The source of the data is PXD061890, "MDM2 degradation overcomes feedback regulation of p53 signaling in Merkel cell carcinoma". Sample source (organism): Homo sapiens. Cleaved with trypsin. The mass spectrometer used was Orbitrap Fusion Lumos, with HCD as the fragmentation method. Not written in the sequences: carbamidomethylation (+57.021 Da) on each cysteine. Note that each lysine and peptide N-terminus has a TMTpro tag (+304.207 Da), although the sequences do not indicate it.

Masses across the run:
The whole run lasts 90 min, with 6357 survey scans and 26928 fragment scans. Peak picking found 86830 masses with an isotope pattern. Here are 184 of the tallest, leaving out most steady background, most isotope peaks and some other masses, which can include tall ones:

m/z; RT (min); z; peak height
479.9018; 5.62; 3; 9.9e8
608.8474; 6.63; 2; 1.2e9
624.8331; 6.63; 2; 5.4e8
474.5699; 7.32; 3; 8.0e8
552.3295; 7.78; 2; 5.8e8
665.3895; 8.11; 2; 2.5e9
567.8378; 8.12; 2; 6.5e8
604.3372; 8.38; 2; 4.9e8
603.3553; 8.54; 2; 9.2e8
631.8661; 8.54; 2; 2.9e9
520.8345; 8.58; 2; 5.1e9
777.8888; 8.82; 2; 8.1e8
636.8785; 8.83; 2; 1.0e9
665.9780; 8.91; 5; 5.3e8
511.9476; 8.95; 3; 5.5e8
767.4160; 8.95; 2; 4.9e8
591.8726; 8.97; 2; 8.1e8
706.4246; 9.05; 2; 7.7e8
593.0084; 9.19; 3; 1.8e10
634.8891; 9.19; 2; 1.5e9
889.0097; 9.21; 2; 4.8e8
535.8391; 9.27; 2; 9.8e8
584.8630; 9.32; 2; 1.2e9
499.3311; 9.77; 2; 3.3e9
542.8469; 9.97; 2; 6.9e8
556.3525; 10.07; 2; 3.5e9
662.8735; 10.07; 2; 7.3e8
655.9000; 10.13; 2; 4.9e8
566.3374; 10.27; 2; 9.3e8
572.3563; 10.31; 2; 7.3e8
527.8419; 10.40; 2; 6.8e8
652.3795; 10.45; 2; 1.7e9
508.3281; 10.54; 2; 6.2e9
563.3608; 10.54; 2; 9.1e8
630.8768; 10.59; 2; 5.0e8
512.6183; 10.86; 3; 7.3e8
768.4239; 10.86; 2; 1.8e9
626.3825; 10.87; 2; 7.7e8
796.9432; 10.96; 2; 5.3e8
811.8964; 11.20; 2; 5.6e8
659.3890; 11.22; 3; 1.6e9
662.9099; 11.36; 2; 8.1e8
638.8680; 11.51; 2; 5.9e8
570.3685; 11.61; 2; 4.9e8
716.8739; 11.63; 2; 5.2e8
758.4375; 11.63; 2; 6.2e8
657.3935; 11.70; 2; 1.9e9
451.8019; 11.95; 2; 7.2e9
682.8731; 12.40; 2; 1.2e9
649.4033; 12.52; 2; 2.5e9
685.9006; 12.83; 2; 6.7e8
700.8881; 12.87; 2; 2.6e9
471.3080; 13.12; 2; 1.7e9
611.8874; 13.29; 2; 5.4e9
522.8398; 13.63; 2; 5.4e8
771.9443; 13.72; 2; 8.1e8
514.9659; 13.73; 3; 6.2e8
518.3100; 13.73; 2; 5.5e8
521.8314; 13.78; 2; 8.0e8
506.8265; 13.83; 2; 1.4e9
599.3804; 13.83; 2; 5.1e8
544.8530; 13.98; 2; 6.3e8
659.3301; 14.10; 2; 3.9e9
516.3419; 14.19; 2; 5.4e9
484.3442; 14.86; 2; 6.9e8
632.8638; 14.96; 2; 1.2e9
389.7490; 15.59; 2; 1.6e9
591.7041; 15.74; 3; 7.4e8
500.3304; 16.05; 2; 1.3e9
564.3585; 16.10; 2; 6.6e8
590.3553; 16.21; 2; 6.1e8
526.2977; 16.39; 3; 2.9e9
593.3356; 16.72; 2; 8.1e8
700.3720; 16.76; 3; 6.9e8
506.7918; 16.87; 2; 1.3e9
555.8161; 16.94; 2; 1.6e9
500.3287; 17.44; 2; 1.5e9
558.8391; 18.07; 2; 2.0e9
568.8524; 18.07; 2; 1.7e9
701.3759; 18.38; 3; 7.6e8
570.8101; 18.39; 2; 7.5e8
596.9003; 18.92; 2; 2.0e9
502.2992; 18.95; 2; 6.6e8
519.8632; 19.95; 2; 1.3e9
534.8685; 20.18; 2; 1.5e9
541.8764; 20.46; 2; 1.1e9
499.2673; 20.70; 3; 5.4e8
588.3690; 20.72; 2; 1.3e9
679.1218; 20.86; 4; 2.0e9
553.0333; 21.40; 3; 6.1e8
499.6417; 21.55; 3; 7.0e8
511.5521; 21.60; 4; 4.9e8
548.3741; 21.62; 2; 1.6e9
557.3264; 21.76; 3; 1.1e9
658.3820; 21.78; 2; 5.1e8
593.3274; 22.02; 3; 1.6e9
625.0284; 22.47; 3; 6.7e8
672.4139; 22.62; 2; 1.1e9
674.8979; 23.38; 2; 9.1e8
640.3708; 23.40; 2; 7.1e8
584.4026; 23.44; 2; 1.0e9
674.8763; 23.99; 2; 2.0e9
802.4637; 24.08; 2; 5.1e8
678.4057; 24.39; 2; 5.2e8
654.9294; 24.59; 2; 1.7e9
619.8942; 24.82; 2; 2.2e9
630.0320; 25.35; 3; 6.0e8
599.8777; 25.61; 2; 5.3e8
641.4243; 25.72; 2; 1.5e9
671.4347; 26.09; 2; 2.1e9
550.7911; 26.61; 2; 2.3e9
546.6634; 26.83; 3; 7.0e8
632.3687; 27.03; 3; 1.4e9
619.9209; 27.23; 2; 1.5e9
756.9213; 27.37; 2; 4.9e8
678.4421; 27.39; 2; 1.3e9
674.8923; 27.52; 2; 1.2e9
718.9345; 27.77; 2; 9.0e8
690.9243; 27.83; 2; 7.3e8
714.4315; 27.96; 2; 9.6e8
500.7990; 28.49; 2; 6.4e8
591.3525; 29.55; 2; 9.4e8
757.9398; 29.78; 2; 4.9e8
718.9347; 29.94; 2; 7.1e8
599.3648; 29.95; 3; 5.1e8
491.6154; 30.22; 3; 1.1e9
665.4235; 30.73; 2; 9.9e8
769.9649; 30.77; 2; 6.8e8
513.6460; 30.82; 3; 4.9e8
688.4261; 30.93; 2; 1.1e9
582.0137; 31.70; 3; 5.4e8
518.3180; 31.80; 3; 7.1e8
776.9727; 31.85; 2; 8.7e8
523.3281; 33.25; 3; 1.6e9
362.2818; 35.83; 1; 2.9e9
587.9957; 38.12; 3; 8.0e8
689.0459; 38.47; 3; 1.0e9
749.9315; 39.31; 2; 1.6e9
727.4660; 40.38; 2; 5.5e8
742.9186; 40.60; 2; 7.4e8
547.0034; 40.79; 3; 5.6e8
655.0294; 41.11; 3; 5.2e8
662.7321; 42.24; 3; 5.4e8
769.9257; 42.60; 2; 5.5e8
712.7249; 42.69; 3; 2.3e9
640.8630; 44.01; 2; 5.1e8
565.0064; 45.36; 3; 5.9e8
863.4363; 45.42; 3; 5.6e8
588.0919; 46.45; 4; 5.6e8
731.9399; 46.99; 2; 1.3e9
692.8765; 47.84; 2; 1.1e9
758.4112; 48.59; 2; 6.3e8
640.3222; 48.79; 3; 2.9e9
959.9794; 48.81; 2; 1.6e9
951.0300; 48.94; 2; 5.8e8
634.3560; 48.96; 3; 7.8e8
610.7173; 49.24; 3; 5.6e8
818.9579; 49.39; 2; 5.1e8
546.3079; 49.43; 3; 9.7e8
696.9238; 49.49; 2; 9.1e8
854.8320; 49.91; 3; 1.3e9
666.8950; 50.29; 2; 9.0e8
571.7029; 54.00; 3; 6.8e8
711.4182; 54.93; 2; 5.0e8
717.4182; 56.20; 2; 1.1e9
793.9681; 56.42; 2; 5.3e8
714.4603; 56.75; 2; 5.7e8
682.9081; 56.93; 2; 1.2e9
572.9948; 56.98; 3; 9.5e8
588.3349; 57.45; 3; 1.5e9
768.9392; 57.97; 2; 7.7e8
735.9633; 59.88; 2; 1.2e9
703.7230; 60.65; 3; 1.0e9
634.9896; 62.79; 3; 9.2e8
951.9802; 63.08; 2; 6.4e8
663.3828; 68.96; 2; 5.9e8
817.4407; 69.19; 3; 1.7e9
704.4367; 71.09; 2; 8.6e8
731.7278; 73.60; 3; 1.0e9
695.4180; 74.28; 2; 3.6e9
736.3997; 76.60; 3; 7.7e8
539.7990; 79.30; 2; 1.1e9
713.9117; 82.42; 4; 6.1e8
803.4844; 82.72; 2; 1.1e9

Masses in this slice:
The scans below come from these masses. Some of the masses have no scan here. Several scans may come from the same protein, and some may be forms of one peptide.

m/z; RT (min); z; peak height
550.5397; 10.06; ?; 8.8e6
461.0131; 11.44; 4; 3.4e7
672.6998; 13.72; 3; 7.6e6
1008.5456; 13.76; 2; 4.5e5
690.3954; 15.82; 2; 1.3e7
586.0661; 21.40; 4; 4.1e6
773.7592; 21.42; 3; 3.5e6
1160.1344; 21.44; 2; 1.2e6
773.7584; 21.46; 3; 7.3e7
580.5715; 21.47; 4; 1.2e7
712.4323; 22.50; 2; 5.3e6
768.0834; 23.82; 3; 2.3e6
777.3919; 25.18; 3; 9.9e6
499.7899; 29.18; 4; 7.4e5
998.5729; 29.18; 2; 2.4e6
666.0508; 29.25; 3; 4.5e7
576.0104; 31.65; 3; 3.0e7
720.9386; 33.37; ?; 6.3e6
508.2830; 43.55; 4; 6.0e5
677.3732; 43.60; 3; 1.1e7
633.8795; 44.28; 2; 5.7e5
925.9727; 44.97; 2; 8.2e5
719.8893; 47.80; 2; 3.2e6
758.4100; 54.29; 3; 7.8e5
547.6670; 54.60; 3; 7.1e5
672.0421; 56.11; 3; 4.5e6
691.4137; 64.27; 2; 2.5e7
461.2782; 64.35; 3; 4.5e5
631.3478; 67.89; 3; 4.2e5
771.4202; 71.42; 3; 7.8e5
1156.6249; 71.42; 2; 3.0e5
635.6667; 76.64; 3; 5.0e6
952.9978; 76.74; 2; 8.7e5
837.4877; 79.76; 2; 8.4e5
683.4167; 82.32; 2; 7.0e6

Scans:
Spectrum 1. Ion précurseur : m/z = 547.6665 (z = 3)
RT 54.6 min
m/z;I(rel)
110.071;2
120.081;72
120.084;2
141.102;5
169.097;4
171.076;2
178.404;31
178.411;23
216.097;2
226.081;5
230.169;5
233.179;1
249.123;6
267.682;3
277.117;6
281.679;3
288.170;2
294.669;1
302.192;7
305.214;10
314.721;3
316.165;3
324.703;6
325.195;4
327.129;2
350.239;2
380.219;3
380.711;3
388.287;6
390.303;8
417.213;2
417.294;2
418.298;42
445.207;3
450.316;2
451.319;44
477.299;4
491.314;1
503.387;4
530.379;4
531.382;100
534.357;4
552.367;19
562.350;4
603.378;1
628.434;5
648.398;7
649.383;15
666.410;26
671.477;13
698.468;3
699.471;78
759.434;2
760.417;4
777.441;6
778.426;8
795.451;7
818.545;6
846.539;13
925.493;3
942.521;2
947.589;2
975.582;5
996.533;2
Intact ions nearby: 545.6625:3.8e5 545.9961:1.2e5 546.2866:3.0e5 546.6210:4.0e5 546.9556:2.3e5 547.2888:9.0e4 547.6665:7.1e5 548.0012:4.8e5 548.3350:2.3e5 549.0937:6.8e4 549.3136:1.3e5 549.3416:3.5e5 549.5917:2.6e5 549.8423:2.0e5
Annotation:
y1: 451.32
y2: 552.37
y3: 666.41
y4: 795.45
y5: 942.52
b1: 418.30
b2: 531.38
b3: 628.43
b4: 699.47
b5: 846.54
b6: 975.58
y2-H2O: 534.36
y2-H2O^2: 267.68
y3-H2O: 648.40
y3-NH3: 649.38
y3-H2O^2: 324.70
y3-NH3^2: 325.20
y4-H2O: 777.44
y4-NH3: 778.43
y5-NH3: 925.49
y6-NH3: 996.53
a1: 390.30
a2: 503.39
a4: 671.48
a5: 818.55
a6: 947.59
internal-PA-CO: 141.10
internal-PA: 169.10
internal-NT: 216.10
internal-FE-CO: 249.12
internal-FE: 277.12
internal-PAF: 316.17
internal-PAFE: 445.21
immonium F: 120.08
cleaved tag: 305.21
What it could be:
1. LLPAFENTK: 0.99
Protein: ER degradation-enhancing alpha-mannosidase-like protein 1 (EDEM1, Q92611)

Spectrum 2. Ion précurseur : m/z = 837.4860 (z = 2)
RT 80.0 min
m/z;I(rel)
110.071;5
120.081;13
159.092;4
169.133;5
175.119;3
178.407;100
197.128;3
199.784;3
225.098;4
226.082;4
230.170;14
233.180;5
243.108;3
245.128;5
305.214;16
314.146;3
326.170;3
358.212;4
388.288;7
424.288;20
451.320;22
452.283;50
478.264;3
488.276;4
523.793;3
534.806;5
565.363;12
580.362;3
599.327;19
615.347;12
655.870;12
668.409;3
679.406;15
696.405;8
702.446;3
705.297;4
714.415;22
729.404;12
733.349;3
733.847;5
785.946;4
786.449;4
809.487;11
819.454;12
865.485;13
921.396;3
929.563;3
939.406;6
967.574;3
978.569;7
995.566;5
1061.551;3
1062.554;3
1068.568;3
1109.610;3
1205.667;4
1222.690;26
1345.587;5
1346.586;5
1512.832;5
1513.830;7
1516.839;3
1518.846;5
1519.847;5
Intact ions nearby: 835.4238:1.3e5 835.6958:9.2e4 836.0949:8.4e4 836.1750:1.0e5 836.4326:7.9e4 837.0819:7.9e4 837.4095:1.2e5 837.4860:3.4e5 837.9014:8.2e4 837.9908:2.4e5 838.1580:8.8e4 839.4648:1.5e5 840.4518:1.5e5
Annotation:
y1: 451.32
y2: 565.36
y3: 679.41
y4: 865.49
y5: 978.57
y7: 1222.69
b1: 452.28
b3: 696.41
b4: 809.49
b5: 995.57
b6: 1109.61
a1: 424.29
a3: 668.41
a5: 967.57
internal-PFL: 358.21
immonium F: 120.08
immonium W: 159.09
cleaved tag: 305.21
What it could be:
1. FPFLWNNK: 0.99
Protein: Anaphase-promoting complex subunit 4 (ANAPC4, Q9UJX5)

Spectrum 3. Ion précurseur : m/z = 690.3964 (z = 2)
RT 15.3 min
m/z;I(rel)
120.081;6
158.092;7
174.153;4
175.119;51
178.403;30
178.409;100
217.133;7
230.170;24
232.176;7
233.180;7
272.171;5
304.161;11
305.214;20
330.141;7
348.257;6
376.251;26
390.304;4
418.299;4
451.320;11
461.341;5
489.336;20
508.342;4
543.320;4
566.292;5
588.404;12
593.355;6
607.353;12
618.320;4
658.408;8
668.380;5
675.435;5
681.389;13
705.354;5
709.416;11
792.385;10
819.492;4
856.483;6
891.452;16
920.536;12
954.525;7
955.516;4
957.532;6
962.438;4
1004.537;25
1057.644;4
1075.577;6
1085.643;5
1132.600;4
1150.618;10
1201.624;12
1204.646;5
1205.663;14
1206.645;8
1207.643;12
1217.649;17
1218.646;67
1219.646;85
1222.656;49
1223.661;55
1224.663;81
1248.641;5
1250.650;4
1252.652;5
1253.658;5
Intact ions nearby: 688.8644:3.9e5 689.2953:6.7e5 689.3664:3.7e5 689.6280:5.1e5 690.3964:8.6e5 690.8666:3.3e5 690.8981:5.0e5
Annotation:
y1: 175.12
y6: 618.32
y7: 705.35
y8: 792.39
y9: 891.45
y10: 1004.54
b1: 376.25
b2: 489.34
b3: 588.40
b4: 675.44
b6: 819.49
b7: 920.54
b10: 1205.66
y1-NH3: 158.09
y3-NH3: 330.14
a1: 348.26
a2: 461.34
precursor-H2O^2: 681.39
cleaved tag: 305.21
What it could be:
1. AIVSSGTLGDR: 0.99
Protein: CCAAT/enhancer-binding protein zeta (CEBPZ, Q03701)

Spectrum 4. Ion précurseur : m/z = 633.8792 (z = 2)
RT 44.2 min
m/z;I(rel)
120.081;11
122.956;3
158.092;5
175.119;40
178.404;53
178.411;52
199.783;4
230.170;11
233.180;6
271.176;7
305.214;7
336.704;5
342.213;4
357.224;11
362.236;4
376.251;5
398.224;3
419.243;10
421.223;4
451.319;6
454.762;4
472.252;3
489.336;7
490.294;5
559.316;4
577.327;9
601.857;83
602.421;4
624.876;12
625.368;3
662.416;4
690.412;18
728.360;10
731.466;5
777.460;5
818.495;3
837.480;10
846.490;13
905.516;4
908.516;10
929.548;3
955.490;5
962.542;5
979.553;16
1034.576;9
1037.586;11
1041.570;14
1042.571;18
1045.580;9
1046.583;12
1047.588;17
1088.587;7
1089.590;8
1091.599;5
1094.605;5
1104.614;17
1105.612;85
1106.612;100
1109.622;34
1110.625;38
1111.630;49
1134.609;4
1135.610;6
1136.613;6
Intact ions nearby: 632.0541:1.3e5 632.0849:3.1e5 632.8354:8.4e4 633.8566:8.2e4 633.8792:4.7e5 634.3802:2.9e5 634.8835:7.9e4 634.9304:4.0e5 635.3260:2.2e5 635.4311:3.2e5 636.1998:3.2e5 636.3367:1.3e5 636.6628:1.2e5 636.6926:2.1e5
Annotation:
y1: 175.12
y7: 777.46
y8: 905.52
b1: 362.24
b2: 490.29
b3: 577.33
b4: 690.41
b5: 837.48
b6: 908.52
b7: 979.55
y1-NH3: 158.09
y2-NH3: 271.18
y3-NH3: 342.21
b3-H2O: 559.32
a4: 662.42
precursor-H2O^2: 624.88
precursor-NH3^2: 625.37
immonium F: 120.08
cleaved tag: 305.21
What it could be:
1. GQSLFAALR: 0.99
Protein: FERM domain-containing protein 8 (FRMD8, Q9BZ67)

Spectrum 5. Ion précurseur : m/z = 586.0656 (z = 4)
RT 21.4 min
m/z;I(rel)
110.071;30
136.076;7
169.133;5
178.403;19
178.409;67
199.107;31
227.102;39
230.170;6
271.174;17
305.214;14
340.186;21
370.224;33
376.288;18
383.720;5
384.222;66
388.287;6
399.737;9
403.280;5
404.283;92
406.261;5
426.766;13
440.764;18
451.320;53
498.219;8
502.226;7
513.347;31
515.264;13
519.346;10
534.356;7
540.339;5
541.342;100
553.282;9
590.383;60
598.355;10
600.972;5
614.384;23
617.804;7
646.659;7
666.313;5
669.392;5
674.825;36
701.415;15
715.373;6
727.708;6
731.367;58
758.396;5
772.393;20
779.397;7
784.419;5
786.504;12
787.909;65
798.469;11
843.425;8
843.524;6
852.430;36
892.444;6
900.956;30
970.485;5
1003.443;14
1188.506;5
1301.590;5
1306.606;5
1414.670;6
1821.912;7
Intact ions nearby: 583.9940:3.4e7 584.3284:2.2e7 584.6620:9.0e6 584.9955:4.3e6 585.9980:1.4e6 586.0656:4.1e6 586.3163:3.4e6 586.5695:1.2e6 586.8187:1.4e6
Annotation:
y1: 451.32
y2: 614.38
y3: 701.42
y4: 798.47
y4^2: 399.74
y8^2: 617.80
y9^2: 674.83
y10^2: 731.37
y11^2: 787.91
y12^2: 852.43
y13^2: 900.96
y14^3: 646.66
b1: 404.28
b2: 541.34
b2^2: 271.17
b4^2: 384.22
b5^2: 440.76
b10^2: 715.37
b11^2: 772.39
y9-NH3^2: 666.31
y11-NH3^2: 779.40
y12-H2O^2: 843.43
y13-NH3^2: 892.44
a1: 376.29
a2: 513.35
internal-PE-CO: 199.11
internal-PE: 227.10
internal-PEI: 340.19
immonium H: 110.07
immonium Y: 136.08
cleaved tag: 305.21
What it could be:
1. VHPEIINENGNPSYK + a sodium ion in place of a proton (+21.982 Da) (site open): 0.90
Protein: Thioredoxin domain-containing protein 12 (TXNDC12, O95881)

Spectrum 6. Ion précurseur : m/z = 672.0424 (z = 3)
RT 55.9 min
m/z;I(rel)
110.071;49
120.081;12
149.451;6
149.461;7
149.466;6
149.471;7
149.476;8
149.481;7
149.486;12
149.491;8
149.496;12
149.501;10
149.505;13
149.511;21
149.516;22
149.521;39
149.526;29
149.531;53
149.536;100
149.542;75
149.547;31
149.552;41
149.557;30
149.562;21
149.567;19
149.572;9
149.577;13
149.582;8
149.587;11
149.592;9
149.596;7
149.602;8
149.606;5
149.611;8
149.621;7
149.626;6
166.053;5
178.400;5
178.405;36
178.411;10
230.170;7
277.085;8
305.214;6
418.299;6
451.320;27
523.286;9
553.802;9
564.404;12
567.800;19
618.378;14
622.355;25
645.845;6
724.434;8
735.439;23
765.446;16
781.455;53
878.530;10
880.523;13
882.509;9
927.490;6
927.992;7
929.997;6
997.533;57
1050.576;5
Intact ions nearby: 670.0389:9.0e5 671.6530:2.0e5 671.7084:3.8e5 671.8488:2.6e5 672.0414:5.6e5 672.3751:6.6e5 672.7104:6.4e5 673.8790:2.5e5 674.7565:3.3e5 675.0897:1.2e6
Annotation:
y1: 451.32
y2: 564.40
y3: 724.43
y4: 781.46
y5: 880.52
b2: 523.29
b3: 622.36
b4: 735.44
b5: 882.51
b6: 997.53
b7^2: 567.80
b9^2: 645.85
immonium H: 110.07
immonium F: 120.08
cleaved tag: 305.21
What it could be:
1. SMVLFDHVGCLK: 0.99
Protein: DNA topoisomerase 2-alpha (TOP2A, P11388)

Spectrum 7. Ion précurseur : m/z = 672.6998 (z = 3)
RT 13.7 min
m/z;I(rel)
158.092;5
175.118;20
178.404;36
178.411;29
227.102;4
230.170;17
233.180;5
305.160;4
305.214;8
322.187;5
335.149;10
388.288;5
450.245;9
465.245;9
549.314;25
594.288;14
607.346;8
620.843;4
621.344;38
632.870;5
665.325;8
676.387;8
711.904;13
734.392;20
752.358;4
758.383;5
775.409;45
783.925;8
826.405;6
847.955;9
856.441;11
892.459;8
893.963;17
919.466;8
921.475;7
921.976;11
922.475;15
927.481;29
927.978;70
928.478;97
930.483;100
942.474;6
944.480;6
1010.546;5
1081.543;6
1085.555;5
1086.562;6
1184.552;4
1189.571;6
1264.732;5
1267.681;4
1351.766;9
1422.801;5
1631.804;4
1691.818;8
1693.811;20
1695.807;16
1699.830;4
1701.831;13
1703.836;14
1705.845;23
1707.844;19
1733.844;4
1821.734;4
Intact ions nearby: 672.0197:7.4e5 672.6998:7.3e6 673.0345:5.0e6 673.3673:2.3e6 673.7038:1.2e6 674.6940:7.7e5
Annotation:
y1: 175.12
y2: 322.19
y3: 450.25
y4: 549.31
y6: 775.41
y8: 1264.73
y8^2: 632.87
y9: 1351.77
y9^2: 676.39
y10: 1422.80
y10^2: 711.90
b1: 465.25
b2: 594.29
b3: 665.33
b4: 752.36
b6^2: 621.34
b8^2: 734.39
b9^2: 783.93
b10^2: 847.96
y1-NH3: 158.09
y2-NH3: 305.16
y6-NH3: 758.38
cleaved tag: 305.21
What it could be:
1. CEASGKPEVQFR: 0.99
Protein: Neural cell adhesion molecule L1 (L1CAM, P32004)

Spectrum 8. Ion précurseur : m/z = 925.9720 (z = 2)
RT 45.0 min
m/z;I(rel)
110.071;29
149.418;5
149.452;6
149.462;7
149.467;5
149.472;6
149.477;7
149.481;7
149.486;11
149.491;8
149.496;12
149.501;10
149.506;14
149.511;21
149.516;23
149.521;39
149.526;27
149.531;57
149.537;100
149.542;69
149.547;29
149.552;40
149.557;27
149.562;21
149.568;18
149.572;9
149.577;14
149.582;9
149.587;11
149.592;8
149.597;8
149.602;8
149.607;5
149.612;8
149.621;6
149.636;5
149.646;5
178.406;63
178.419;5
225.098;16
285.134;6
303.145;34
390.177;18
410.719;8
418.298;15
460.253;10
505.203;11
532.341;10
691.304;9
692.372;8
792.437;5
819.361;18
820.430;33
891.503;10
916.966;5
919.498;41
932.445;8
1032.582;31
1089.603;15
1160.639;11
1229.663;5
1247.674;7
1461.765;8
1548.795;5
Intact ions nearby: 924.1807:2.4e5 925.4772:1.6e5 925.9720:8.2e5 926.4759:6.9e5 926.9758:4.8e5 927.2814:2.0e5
Annotation:
y2: 303.15
y3: 390.18
y4: 505.20
y6: 691.30
y8: 819.36
y9: 932.45
b1: 418.30
b2: 532.34
b3: 692.37
b4: 820.43
b5: 919.50
b6: 1032.58
b7: 1089.60
b8: 1160.64
b9: 1247.67
b11: 1461.77
b12: 1548.80
y2-H2O: 285.13
b9-H2O: 1229.66
a4: 792.44
a5: 891.50
precursor-H2O^2: 916.97
immonium H: 110.07
What it could be:
1. LNCQVIGASVDSHF: 0.99
Protein: Peroxiredoxin-1 (PRDX1, Q06830)

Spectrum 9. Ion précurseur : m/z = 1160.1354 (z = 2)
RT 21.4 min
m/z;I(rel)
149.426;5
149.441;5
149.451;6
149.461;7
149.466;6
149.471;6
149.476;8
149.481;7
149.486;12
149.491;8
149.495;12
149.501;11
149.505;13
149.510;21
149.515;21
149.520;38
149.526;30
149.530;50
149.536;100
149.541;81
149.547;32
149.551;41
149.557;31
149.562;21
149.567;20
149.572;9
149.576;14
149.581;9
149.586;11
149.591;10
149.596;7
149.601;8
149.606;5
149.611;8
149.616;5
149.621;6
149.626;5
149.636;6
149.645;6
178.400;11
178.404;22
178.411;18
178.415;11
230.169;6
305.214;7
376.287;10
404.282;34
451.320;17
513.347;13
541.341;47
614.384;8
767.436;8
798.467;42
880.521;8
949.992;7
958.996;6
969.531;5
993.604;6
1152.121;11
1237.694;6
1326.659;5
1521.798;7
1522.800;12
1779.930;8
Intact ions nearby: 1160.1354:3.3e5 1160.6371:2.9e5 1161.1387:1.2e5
Compared with scan 5, this peptide measures about 21.98 Da lighter. Recurring here: that scan's b1, b2, y1, y2 and y4.
Annotation:
y1: 451.32
y2: 614.38
y4: 798.47
y6: 969.53
y9: 1326.66
b1: 404.28
b2: 541.34
b4: 767.44
b5: 880.52
b6: 993.60
b11: 1521.80
a1: 376.29
a2: 513.35
cleaved tag: 305.21
b11+i: 1522.80
What it could be:
1. VHPEIINENGNPSYK: 0.99
Protein: Thioredoxin domain-containing protein 12 (TXNDC12, O95881)

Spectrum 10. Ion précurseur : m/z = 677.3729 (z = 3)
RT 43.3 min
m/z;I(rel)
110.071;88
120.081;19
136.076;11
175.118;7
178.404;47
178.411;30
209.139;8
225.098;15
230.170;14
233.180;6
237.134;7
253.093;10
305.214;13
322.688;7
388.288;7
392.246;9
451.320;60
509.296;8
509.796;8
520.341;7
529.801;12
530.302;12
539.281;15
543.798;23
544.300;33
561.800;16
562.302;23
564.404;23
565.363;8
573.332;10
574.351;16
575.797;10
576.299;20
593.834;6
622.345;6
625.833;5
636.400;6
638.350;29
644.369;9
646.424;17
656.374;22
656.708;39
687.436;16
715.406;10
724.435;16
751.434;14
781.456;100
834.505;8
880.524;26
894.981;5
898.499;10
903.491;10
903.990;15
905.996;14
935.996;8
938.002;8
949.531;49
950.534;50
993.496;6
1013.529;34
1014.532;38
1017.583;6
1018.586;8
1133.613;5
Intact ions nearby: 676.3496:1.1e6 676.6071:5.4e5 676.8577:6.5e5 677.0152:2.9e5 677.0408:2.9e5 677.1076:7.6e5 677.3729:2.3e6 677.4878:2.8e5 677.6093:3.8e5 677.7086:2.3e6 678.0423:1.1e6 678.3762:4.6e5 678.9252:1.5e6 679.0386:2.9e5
Compared with scan 6, the neutral mass is about 15.99 Da heavier. Shared peaks include scan 6's y1, y2, y3, y4 and y5. Moved by the same mass: scan 6's b2 to 539.28, b3 to 638.35, b4 to 751.43, b5 to 898.50, b6 to 1013.53.
Annotation:
y1: 451.32
y2: 564.40
y3: 724.44
y4: 781.46
y5: 880.52
y6: 1017.58
y6^2: 509.30
b1: 392.25
b2: 539.28
b3: 638.35
b4: 751.43
b5: 898.50
b6: 1013.53
b7^2: 575.80
b3-CH4SO: 574.35
b4-CH4SO: 687.44
b5-CH4SO: 834.51
b6-CH4SO: 949.53
immonium H: 110.07
immonium F: 120.08
cleaved tag: 305.21
y6^2+i: 509.80
b6-CH4SO+i: 950.53
b6+i: 1014.53
What it could be:
1. SM[Oxidation]VLFDHVGCLK: 0.99
Protein: DNA topoisomerase 2-alpha (TOP2A, P11388)

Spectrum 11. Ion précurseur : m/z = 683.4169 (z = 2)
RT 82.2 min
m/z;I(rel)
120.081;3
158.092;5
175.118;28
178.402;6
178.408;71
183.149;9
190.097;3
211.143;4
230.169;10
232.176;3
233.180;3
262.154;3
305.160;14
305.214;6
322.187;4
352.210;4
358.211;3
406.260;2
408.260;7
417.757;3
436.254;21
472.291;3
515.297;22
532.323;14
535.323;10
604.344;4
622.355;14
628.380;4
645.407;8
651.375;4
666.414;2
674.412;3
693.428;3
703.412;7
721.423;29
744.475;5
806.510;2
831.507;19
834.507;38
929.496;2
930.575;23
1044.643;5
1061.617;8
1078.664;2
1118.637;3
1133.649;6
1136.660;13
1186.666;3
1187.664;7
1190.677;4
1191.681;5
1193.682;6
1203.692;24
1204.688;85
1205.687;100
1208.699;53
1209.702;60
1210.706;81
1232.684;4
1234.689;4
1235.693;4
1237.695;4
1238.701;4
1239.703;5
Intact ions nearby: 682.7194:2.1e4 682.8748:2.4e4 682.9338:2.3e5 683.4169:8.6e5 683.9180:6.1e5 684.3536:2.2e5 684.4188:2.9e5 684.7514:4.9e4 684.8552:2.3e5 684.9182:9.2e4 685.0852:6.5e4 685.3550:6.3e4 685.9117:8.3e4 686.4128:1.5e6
Annotation:
y1: 175.12
y2: 322.19
y4: 532.32
y5: 645.41
y6: 744.48
y7: 831.51
y8: 930.58
b1: 436.25
b2: 535.32
b3: 622.36
b4: 721.42
b5: 834.51
b7: 1044.64
y1-NH3: 158.09
y2-NH3: 305.16
y4-NH3: 515.30
y5-NH3: 628.38
b3-H2O: 604.34
b4-H2O: 703.41
a1: 408.26
a4: 693.43
a5: 806.51
precursor-H2O^2: 674.41
internal-PIF: 358.21
immonium F: 120.08
cleaved tag: 305.21
What it could be:
1. MVSVLPIFR: 0.99
Protein: NHL repeat-containing protein 2 (NHLRC2, Q8NBF2)

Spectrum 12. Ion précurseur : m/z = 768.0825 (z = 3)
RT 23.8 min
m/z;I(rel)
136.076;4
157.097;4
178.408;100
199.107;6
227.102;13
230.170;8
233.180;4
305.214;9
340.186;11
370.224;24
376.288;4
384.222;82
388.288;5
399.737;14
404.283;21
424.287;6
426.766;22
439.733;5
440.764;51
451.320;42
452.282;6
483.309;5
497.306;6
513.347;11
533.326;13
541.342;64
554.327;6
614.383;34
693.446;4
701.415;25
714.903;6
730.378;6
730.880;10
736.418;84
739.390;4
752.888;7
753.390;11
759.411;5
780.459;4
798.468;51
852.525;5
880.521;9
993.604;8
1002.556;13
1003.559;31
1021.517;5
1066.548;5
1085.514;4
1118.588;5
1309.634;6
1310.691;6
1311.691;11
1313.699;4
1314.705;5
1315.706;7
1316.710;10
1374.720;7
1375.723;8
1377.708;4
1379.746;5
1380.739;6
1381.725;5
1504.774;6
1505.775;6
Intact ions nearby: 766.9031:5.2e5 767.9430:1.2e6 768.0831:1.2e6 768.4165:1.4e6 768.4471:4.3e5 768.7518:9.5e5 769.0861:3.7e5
Annotation:
y1: 451.32
y2: 614.38
y3: 701.42
y4: 798.47
y4^2: 399.74
y7: 1066.55
y9: 1309.63
b1: 404.28
b2: 541.34
b4^2: 384.22
b5: 880.52
b5^2: 440.76
b6: 993.60
b6^2: 497.31
b7^2: 554.33
b11: 1504.77
b11^2: 752.89
y4-H2O: 780.46
b9-H2O: 1315.71
a1: 376.29
a2: 513.35
a5: 852.53
internal-PE-CO: 199.11
internal-PE: 227.10
internal-PEI: 340.19
immonium Y: 136.08
cleaved tag: 305.21
b11^2+i: 753.39
b9-H2O+i: 1316.71
b11+i: 1505.78
What it could be:
1. VHPEIINEN[Ammonia-loss]GNPSYK: 0.40
2. VHPEIINENGN[Ammonia-loss]PSYK: 0.30
Protein: Thioredoxin domain-containing protein 12 (TXNDC12, O95881), if the peptide is right

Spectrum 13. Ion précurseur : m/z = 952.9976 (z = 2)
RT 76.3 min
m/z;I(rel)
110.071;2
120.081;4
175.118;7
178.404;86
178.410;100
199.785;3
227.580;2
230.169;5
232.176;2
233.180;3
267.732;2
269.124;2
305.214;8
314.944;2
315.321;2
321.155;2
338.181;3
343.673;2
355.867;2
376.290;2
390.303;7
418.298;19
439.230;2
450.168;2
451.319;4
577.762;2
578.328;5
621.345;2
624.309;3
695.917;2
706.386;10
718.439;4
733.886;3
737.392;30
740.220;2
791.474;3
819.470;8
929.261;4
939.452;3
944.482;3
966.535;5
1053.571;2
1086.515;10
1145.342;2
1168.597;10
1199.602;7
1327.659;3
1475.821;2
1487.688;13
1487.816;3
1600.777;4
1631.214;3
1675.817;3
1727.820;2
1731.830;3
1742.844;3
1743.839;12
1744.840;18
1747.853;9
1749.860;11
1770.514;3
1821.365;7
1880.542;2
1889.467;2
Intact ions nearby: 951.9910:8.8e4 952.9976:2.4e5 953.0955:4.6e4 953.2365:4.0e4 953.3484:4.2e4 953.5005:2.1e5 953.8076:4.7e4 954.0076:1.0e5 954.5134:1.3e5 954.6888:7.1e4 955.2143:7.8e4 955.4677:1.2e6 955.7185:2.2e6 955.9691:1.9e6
Annotation:
y1: 175.12
y2: 338.18
y3: 439.23
y5: 624.31
y6: 737.39
y8: 939.45
y9: 1086.52
y10: 1199.60
y11: 1327.66
y12: 1487.69
b1: 418.30
b2: 578.33
b3: 706.39
b4: 819.47
b5: 966.54
b6: 1053.57
b7: 1168.60
y2-NH3: 321.16
a1: 390.30
a4: 791.47
precursor-NH3^2: 944.48
immonium F: 120.08
cleaved tag: 305.21
What it could be:
1. LCQIFSDLNATYR: 0.99
Protein: U2 snRNP-associated SURP motif-containing protein (U2SURP, O15042)

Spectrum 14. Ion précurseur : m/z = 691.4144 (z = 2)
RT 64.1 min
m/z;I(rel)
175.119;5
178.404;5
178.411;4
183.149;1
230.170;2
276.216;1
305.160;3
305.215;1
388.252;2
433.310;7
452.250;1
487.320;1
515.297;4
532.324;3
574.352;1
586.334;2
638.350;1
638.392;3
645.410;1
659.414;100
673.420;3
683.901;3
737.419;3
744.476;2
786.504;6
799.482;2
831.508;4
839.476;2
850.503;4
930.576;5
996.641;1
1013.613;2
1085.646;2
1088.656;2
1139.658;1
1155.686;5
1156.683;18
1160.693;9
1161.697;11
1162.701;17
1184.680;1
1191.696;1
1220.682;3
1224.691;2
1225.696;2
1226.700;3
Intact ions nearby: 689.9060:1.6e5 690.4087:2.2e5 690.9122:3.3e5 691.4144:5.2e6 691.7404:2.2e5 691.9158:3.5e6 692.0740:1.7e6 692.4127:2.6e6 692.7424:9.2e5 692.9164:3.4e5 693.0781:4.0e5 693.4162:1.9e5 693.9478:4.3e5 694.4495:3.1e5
Relative to scan 11, this peptide measures about 15.99 Da heavier. The peaks in common include scan 11's y1, y4, y5, y6, y7 and y8. Moved by the same mass: that scan's b1 to 452.25, b3 to 638.35, b4 to 737.42, b5 to 850.50.
Annotation:
y1: 175.12
y4: 532.32
y5: 645.41
y6: 744.48
y7: 831.51
y8: 930.58
b1: 452.25
b3: 638.35
b4: 737.42
b5: 850.50
y2-NH3: 305.16
y4-NH3: 515.30
b2-CH4SO: 487.32
b3-CH4SO: 574.35
b4-CH4SO: 673.42
b5-CH4SO: 786.50
b7-CH4SO: 996.64
precursor-CH4SO^2: 659.41
cleaved tag: 305.22
What it could be:
1. M[Oxidation]VSVLPIFR: 0.90
Protein: NHL repeat-containing protein 2 (NHLRC2, Q8NBF2)

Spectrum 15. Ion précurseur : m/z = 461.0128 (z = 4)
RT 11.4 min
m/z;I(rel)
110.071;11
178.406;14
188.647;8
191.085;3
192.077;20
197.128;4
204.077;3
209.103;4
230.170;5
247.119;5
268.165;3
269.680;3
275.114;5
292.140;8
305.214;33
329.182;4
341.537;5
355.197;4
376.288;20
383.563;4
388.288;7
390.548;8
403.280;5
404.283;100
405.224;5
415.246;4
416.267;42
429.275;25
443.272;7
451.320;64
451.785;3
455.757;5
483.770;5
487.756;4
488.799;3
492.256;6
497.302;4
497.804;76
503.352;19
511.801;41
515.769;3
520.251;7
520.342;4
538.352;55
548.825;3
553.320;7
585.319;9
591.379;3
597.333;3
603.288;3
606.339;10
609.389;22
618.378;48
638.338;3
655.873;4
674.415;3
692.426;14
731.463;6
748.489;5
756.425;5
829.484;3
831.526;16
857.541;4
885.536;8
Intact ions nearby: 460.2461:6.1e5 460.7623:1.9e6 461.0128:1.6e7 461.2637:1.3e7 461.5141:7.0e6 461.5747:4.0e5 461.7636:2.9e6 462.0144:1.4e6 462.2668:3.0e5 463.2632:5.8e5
Annotation: -
What it could be: unassigned

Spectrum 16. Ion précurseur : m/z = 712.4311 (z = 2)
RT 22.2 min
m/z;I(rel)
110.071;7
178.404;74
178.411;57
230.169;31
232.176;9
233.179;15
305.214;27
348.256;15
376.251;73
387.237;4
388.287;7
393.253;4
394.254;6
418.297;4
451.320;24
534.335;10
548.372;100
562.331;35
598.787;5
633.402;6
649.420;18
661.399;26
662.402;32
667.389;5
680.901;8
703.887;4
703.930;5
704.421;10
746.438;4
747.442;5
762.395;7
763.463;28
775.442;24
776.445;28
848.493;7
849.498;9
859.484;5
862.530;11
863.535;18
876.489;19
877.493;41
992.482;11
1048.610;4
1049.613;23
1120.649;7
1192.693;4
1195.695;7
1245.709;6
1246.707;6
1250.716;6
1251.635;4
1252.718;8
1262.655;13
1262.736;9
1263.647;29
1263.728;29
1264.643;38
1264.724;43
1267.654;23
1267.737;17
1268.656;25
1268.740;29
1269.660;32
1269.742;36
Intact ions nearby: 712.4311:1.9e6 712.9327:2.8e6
Annotation:
y1: 451.32
y2: 548.37
y3: 649.42
y4: 763.46
y5: 862.53
y6: 1048.61
b1: 376.25
b2: 562.33
b3: 661.40
b4: 775.44
b5: 876.49
y4-NH3: 746.44
a1: 348.26
a2: 534.34
a3: 633.40
a4: 747.44
a5: 848.49
cleaved tag: 305.21
What it could be:
1. AWVNTPK: 0.99
Protein: Peroxiredoxin-1 (PRDX1, Q06830)

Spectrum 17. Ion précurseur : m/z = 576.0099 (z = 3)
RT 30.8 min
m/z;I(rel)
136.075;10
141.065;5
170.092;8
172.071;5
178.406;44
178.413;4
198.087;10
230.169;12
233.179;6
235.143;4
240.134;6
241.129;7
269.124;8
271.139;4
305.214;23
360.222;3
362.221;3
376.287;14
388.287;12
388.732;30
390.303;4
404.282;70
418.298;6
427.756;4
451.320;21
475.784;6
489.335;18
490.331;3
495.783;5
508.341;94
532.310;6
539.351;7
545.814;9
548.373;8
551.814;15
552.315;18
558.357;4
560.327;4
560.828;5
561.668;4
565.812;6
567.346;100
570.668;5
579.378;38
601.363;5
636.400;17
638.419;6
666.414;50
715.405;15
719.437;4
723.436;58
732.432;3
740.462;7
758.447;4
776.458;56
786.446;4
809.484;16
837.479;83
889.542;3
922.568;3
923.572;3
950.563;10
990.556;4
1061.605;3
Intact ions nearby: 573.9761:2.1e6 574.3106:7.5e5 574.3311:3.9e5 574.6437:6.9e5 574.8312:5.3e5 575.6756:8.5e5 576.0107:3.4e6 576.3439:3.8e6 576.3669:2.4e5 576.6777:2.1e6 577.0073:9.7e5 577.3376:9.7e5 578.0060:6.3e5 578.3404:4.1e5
Annotation:
y1: 451.32
y2: 508.34
y3: 636.40
y6: 950.56
y6^2: 475.78
b1: 404.28
b4: 776.46
y2-H2O: 490.33
y4-H2O: 719.44
y4-H2O^2: 360.22
b4-H2O: 758.45
a1: 376.29
cleaved tag: 305.21
What it could be:
1. VQPFNVTQGK: 0.98
Protein: Lysosome-associated membrane glycoprotein 2 (LAMP2, P13473)

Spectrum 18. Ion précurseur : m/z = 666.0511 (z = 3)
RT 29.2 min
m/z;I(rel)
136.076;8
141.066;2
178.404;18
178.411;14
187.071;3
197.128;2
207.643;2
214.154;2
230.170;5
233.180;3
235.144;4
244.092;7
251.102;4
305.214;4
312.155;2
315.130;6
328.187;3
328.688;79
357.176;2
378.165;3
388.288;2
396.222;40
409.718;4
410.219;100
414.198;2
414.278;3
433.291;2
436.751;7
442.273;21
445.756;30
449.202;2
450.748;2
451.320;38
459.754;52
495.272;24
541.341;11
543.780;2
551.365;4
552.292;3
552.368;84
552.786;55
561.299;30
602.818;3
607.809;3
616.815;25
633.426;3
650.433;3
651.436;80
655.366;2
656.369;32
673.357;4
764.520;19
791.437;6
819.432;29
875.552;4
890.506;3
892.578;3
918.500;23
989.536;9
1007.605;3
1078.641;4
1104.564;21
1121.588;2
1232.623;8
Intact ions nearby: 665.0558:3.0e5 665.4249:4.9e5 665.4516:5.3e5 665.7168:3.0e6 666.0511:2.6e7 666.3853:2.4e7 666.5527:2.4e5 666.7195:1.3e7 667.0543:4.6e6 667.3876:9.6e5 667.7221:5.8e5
Annotation:
y1: 451.32
y2: 552.37
y3: 651.44
y4: 764.52
y5: 892.58
y6: 1007.61
y7: 1078.64
b1: 442.27
b2: 541.34
b3: 656.37
b3^2: 328.69
b4: 819.43
b4^2: 410.22
b5: 918.50
b5^2: 459.75
b6: 989.54
b6^2: 495.27
b7: 1104.56
b7^2: 552.79
b8: 1232.62
b8^2: 616.82
b9^2: 673.36
y3-H2O: 633.43
y5-NH3: 875.55
b5-H2O^2: 450.75
b7-H2O^2: 543.78
b8-H2O^2: 607.81
a1: 414.28
a4: 791.44
a5: 890.51
internal-AD: 187.07
internal-DQ: 244.09
internal-ADQ: 315.13
internal-DQI: 357.18
internal-VDY: 378.17
internal-VADQ: 414.20
internal-DYVA: 449.20
immonium Y: 136.08
cleaved tag: 305.21
What it could be:
1. HVDYVADQIVTK: 0.99
Protein: DNA topoisomerase 2-alpha (TOP2A, P11388)

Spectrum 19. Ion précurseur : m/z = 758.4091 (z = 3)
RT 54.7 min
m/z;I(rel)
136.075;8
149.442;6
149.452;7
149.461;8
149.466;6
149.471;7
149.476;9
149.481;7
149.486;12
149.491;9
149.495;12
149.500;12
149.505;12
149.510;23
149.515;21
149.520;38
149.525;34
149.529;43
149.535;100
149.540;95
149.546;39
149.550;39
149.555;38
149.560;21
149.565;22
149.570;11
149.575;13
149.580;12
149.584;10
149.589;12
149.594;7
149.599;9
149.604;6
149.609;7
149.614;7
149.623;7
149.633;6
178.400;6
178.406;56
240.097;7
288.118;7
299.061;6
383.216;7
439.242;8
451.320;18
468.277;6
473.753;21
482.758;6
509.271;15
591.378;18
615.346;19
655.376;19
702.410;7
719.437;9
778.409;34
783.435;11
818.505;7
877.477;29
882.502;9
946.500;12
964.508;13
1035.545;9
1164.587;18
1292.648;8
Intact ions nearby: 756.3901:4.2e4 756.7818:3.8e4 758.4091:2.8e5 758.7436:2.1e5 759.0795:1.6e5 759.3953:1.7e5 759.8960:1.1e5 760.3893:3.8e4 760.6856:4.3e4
Annotation:
y1: 451.32
y3: 655.38
y4: 783.44
y5: 882.50
b1: 468.28
b2: 615.35
b3: 778.41
b4: 877.48
b5: 964.51
b6: 1035.55
b7: 1164.59
b8: 1292.65
y3-CH4SO: 591.38
y4-CH4SO: 719.44
y5-CH4SO: 818.51
b5-H2O: 946.50
immonium Y: 136.08
What it could be:
1. YFYVSAEQVVQGM[Oxidation]K: 0.99
Protein: Thioredoxin domain-containing protein 12 (TXNDC12, O95881)

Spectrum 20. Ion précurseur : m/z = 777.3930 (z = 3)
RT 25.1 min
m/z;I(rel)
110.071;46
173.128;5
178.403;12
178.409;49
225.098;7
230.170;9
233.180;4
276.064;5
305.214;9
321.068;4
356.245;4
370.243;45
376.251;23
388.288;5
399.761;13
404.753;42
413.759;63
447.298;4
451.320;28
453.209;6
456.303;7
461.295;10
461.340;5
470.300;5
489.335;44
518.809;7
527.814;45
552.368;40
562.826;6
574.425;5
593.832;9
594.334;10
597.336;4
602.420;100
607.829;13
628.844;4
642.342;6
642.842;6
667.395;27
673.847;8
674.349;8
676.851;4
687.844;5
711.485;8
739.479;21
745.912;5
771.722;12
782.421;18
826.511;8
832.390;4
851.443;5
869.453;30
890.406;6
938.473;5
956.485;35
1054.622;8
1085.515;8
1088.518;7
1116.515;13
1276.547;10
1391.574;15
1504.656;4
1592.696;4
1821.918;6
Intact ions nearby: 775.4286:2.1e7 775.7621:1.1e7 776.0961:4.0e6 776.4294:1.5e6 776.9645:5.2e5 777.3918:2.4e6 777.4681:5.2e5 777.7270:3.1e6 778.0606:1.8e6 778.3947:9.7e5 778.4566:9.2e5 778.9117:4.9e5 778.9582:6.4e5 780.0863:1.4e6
Annotation:
y1: 451.32
y2: 552.37
y3: 667.40
y4: 782.42
y5: 869.45
y6: 956.49
y7: 1116.52
y8: 1276.55
y9: 1391.57
y10: 1504.66
b1: 376.25
b2: 489.34
b3: 602.42
b4: 739.48
b4^2: 370.24
b5: 826.51
b5^2: 413.76
b6^2: 470.30
b7: 1054.62
b7^2: 527.81
b8^2: 607.83
b9^2: 687.84
b12^2: 832.39
y5-H2O: 851.44
y6-H2O: 938.47
b5-H2O^2: 404.75
b6-H2O^2: 461.30
b7-H2O^2: 518.81
a2: 461.34
a3: 574.43
a4: 711.49
precursor-NH3^3: 771.72
internal-HS: 225.10
internal-DC: 276.06
internal-CC: 321.07
internal-HSID: 453.21
immonium H: 110.07
cleaved tag: 305.21
What it could be:
1. AILHSIDCCSSDDTK: 0.99
Protein: Actin-related protein 8 (ACTR8, Q9H981)

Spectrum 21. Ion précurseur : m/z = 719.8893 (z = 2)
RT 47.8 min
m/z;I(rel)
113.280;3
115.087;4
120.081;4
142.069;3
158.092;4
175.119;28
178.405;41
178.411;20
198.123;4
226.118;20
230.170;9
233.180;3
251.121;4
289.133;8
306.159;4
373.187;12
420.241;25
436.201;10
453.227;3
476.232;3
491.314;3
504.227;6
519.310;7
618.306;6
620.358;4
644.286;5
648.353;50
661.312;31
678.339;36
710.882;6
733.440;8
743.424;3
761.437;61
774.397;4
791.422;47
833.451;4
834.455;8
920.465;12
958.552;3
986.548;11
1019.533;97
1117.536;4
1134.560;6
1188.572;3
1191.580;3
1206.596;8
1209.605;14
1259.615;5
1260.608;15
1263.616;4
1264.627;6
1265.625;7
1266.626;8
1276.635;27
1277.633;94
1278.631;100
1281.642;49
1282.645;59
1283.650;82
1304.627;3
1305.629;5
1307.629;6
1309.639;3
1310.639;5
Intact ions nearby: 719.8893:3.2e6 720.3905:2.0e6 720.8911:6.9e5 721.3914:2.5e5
Annotation:
y1: 175.12
y2: 306.16
y3: 453.23
y5: 678.34
y6: 791.42
y7: 920.47
y8: 1019.53
b1: 420.24
b2: 519.31
b3: 648.35
b4: 761.44
b6: 986.55
y1-NH3: 158.09
y2-NH3: 289.13
y3-NH3: 436.20
y5-NH3: 661.31
y6-NH3: 774.40
b4-H2O: 743.42
a2: 491.31
a3: 620.36
a4: 733.44
a6: 958.55
precursor-H2O^2: 710.88
internal-PQ-CO: 198.12
internal-PQ: 226.12
internal-PQF: 373.19
internal-PQFM: 504.23
immonium F: 120.08
What it could be:
1. DVEIPQFMR: 0.99
Protein: E3 ubiquitin-protein ligase Topors (TOPORS, Q9NS56)

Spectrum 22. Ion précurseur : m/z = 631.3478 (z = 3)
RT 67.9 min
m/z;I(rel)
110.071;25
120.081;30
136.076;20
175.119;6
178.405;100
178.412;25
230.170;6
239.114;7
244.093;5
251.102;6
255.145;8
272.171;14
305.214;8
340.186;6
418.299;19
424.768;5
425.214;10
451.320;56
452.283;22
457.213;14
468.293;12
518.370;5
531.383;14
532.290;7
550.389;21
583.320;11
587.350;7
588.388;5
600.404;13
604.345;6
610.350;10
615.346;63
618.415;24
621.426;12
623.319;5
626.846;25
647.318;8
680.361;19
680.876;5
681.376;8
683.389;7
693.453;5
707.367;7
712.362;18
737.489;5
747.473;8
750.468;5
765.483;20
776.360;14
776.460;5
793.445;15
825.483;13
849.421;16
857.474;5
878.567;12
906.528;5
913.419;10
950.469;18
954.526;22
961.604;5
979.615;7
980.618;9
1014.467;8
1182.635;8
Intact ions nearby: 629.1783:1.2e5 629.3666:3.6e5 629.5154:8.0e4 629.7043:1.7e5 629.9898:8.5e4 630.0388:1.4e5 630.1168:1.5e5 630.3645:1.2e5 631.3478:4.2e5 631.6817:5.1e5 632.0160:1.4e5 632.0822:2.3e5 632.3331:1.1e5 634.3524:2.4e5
Annotation:
y1: 175.12
y2: 272.17
y4: 532.29
y5: 647.32
y6: 776.36
y7: 913.42
y7^2: 457.21
y8: 1014.47
b1: 418.30
b2: 531.38
b3: 618.42
b4: 765.48
b5: 878.57
b6: 979.62
b9^2: 680.88
y2-NH3: 255.15
y4-CH4SO: 468.29
y5-CH4SO: 583.32
y6-CH4SO: 712.36
y7-CH4SO: 849.42
y7-CH4SO^2: 425.21
y8-CH4SO: 950.47
b3-H2O: 600.40
b4-H2O: 747.47
b6-H2O: 961.60
a4: 737.49
immonium H: 110.07
immonium F: 120.08
cleaved tag: 305.21
b9^2+i: 681.38
What it could be:
1. LISFLTHEDIM[Oxidation]PR: 0.99
Protein: Sterile alpha motif domain-containing protein 9 (SAMD9, Q5K651)

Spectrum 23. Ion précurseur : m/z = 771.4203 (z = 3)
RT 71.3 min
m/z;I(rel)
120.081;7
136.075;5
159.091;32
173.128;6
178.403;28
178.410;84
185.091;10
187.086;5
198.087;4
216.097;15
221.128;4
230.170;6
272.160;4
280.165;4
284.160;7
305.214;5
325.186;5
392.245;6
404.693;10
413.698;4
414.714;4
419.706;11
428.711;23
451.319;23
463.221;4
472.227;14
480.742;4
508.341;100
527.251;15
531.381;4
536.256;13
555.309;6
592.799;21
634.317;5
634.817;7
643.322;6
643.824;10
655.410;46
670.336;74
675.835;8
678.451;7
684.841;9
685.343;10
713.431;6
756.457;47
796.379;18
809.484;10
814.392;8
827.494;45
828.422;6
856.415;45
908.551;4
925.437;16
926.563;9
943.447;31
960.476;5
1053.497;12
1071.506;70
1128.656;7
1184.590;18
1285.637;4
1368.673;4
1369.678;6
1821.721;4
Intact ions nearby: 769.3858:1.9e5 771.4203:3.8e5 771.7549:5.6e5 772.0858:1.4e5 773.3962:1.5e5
Annotation:
y1: 451.32
y2: 508.34
y3: 655.41
y4: 756.46
y5: 827.49
y6: 926.56
y8: 1128.66
b1: 392.25
b2: 555.31
b3: 670.34
b4: 856.42
b5: 943.45
b6: 1071.51
b7: 1184.59
b8: 1285.64
y5-H2O: 809.48
y6-H2O: 908.55
b5-H2O: 925.44
b6-H2O: 1053.50
b9-H2O: 1368.67
a4: 828.42
internal-SQ-H2O: 198.09
internal-SQ: 216.10
internal-TVA: 272.16
immonium F: 120.08
immonium Y: 136.08
immonium W: 159.09
cleaved tag: 305.21
b9-H2O+i: 1369.68
What it could be:
1. SYDWSQITTVATFGK: 0.99
Protein: Di-N-acetylchitobiase (CTBS, Q01459)

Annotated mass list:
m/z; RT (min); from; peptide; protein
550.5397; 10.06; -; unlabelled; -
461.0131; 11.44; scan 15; unlabelled; -
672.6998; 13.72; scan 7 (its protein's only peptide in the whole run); CEASGKPEVQFR; L1CAM (rests on one peptide)
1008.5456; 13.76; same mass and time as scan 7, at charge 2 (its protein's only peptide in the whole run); CEASGKPEVQFR; L1CAM (rests on one peptide)
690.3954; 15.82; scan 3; AIVSSGTLGDR; CEBPZ
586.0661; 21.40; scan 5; VHPEIINENGNPSYK with a sodium ion in place of a proton (+21.982 Da); the site is not settled; TXNDC12
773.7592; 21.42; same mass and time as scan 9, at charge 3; VHPEIINENGNPSYK; TXNDC12
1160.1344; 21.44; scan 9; VHPEIINENGNPSYK; TXNDC12
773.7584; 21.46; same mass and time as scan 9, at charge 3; VHPEIINENGNPSYK; TXNDC12
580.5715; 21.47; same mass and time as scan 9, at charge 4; VHPEIINENGNPSYK; TXNDC12
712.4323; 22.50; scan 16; AWVNTPK; PRDX1
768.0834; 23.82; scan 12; VHPEIINEN[Ammonia-loss]GNPSYK (only a guess); TXNDC12, if the peptide is right
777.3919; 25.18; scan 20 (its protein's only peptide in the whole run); AILHSIDCCSSDDTK; ACTR8 (rests on one peptide)
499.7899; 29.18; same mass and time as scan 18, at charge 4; HVDYVADQIVTK; TOP2A
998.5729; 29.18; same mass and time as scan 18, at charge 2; HVDYVADQIVTK; TOP2A
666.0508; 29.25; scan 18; HVDYVADQIVTK; TOP2A
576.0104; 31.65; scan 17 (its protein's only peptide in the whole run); VQPFNVTQGK; LAMP2 (rests on one peptide)
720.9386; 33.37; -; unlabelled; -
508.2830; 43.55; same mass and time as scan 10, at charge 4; SM[Oxidation]VLFDHVGCLK; TOP2A
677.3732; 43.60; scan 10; SM[Oxidation]VLFDHVGCLK; TOP2A
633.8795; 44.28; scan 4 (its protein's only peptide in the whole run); GQSLFAALR; FRMD8 (rests on one peptide)
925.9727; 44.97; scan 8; LNCQVIGASVDSHF; PRDX1
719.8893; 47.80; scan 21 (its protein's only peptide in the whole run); DVEIPQFMR; TOPORS (rests on one peptide)
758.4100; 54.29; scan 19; YFYVSAEQVVQGM[Oxidation]K; TXNDC12
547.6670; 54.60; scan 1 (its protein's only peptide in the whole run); LLPAFENTK; EDEM1 (rests on one peptide)
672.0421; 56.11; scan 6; SMVLFDHVGCLK; TOP2A
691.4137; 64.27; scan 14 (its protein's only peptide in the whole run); M[Oxidation]VSVLPIFR; NHLRC2 (rests on one peptide)
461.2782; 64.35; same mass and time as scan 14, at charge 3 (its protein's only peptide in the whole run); M[Oxidation]VSVLPIFR; NHLRC2 (rests on one peptide)
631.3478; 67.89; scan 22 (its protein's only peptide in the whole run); LISFLTHEDIM[Oxidation]PR; SAMD9 (rests on one peptide)
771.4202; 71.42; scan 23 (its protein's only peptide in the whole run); SYDWSQITTVATFGK; CTBS (rests on one peptide)
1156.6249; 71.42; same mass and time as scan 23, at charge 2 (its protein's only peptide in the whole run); SYDWSQITTVATFGK; CTBS (rests on one peptide)
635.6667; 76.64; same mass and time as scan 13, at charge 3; LCQIFSDLNATYR; U2SURP
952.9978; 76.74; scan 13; LCQIFSDLNATYR; U2SURP
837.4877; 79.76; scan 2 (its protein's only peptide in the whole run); FPFLWNNK; ANAPC4 (rests on one peptide)
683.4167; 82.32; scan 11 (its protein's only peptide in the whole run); MVSVLPIFR; NHLRC2 (rests on one peptide)

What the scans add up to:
- Scans 5, 9 and 19: 2 peptides of Thioredoxin domain-containing protein 12 (TXNDC12, O95881). These scans cover residues 124-152 of its 172 residues. Scan 12 may belong here too.
- Scans 6, 10 and 18: 2 peptides of DNA topoisomerase 2-alpha (TOP2A, P11388). These scans cover residues 325-336 and 999-1010 of its 1531 residues.
- Scans 8 and 16: 2 peptides of Peroxiredoxin-1 (PRDX1, Q06830). These scans cover residues 69-82 and 86-92 of its 199 residues.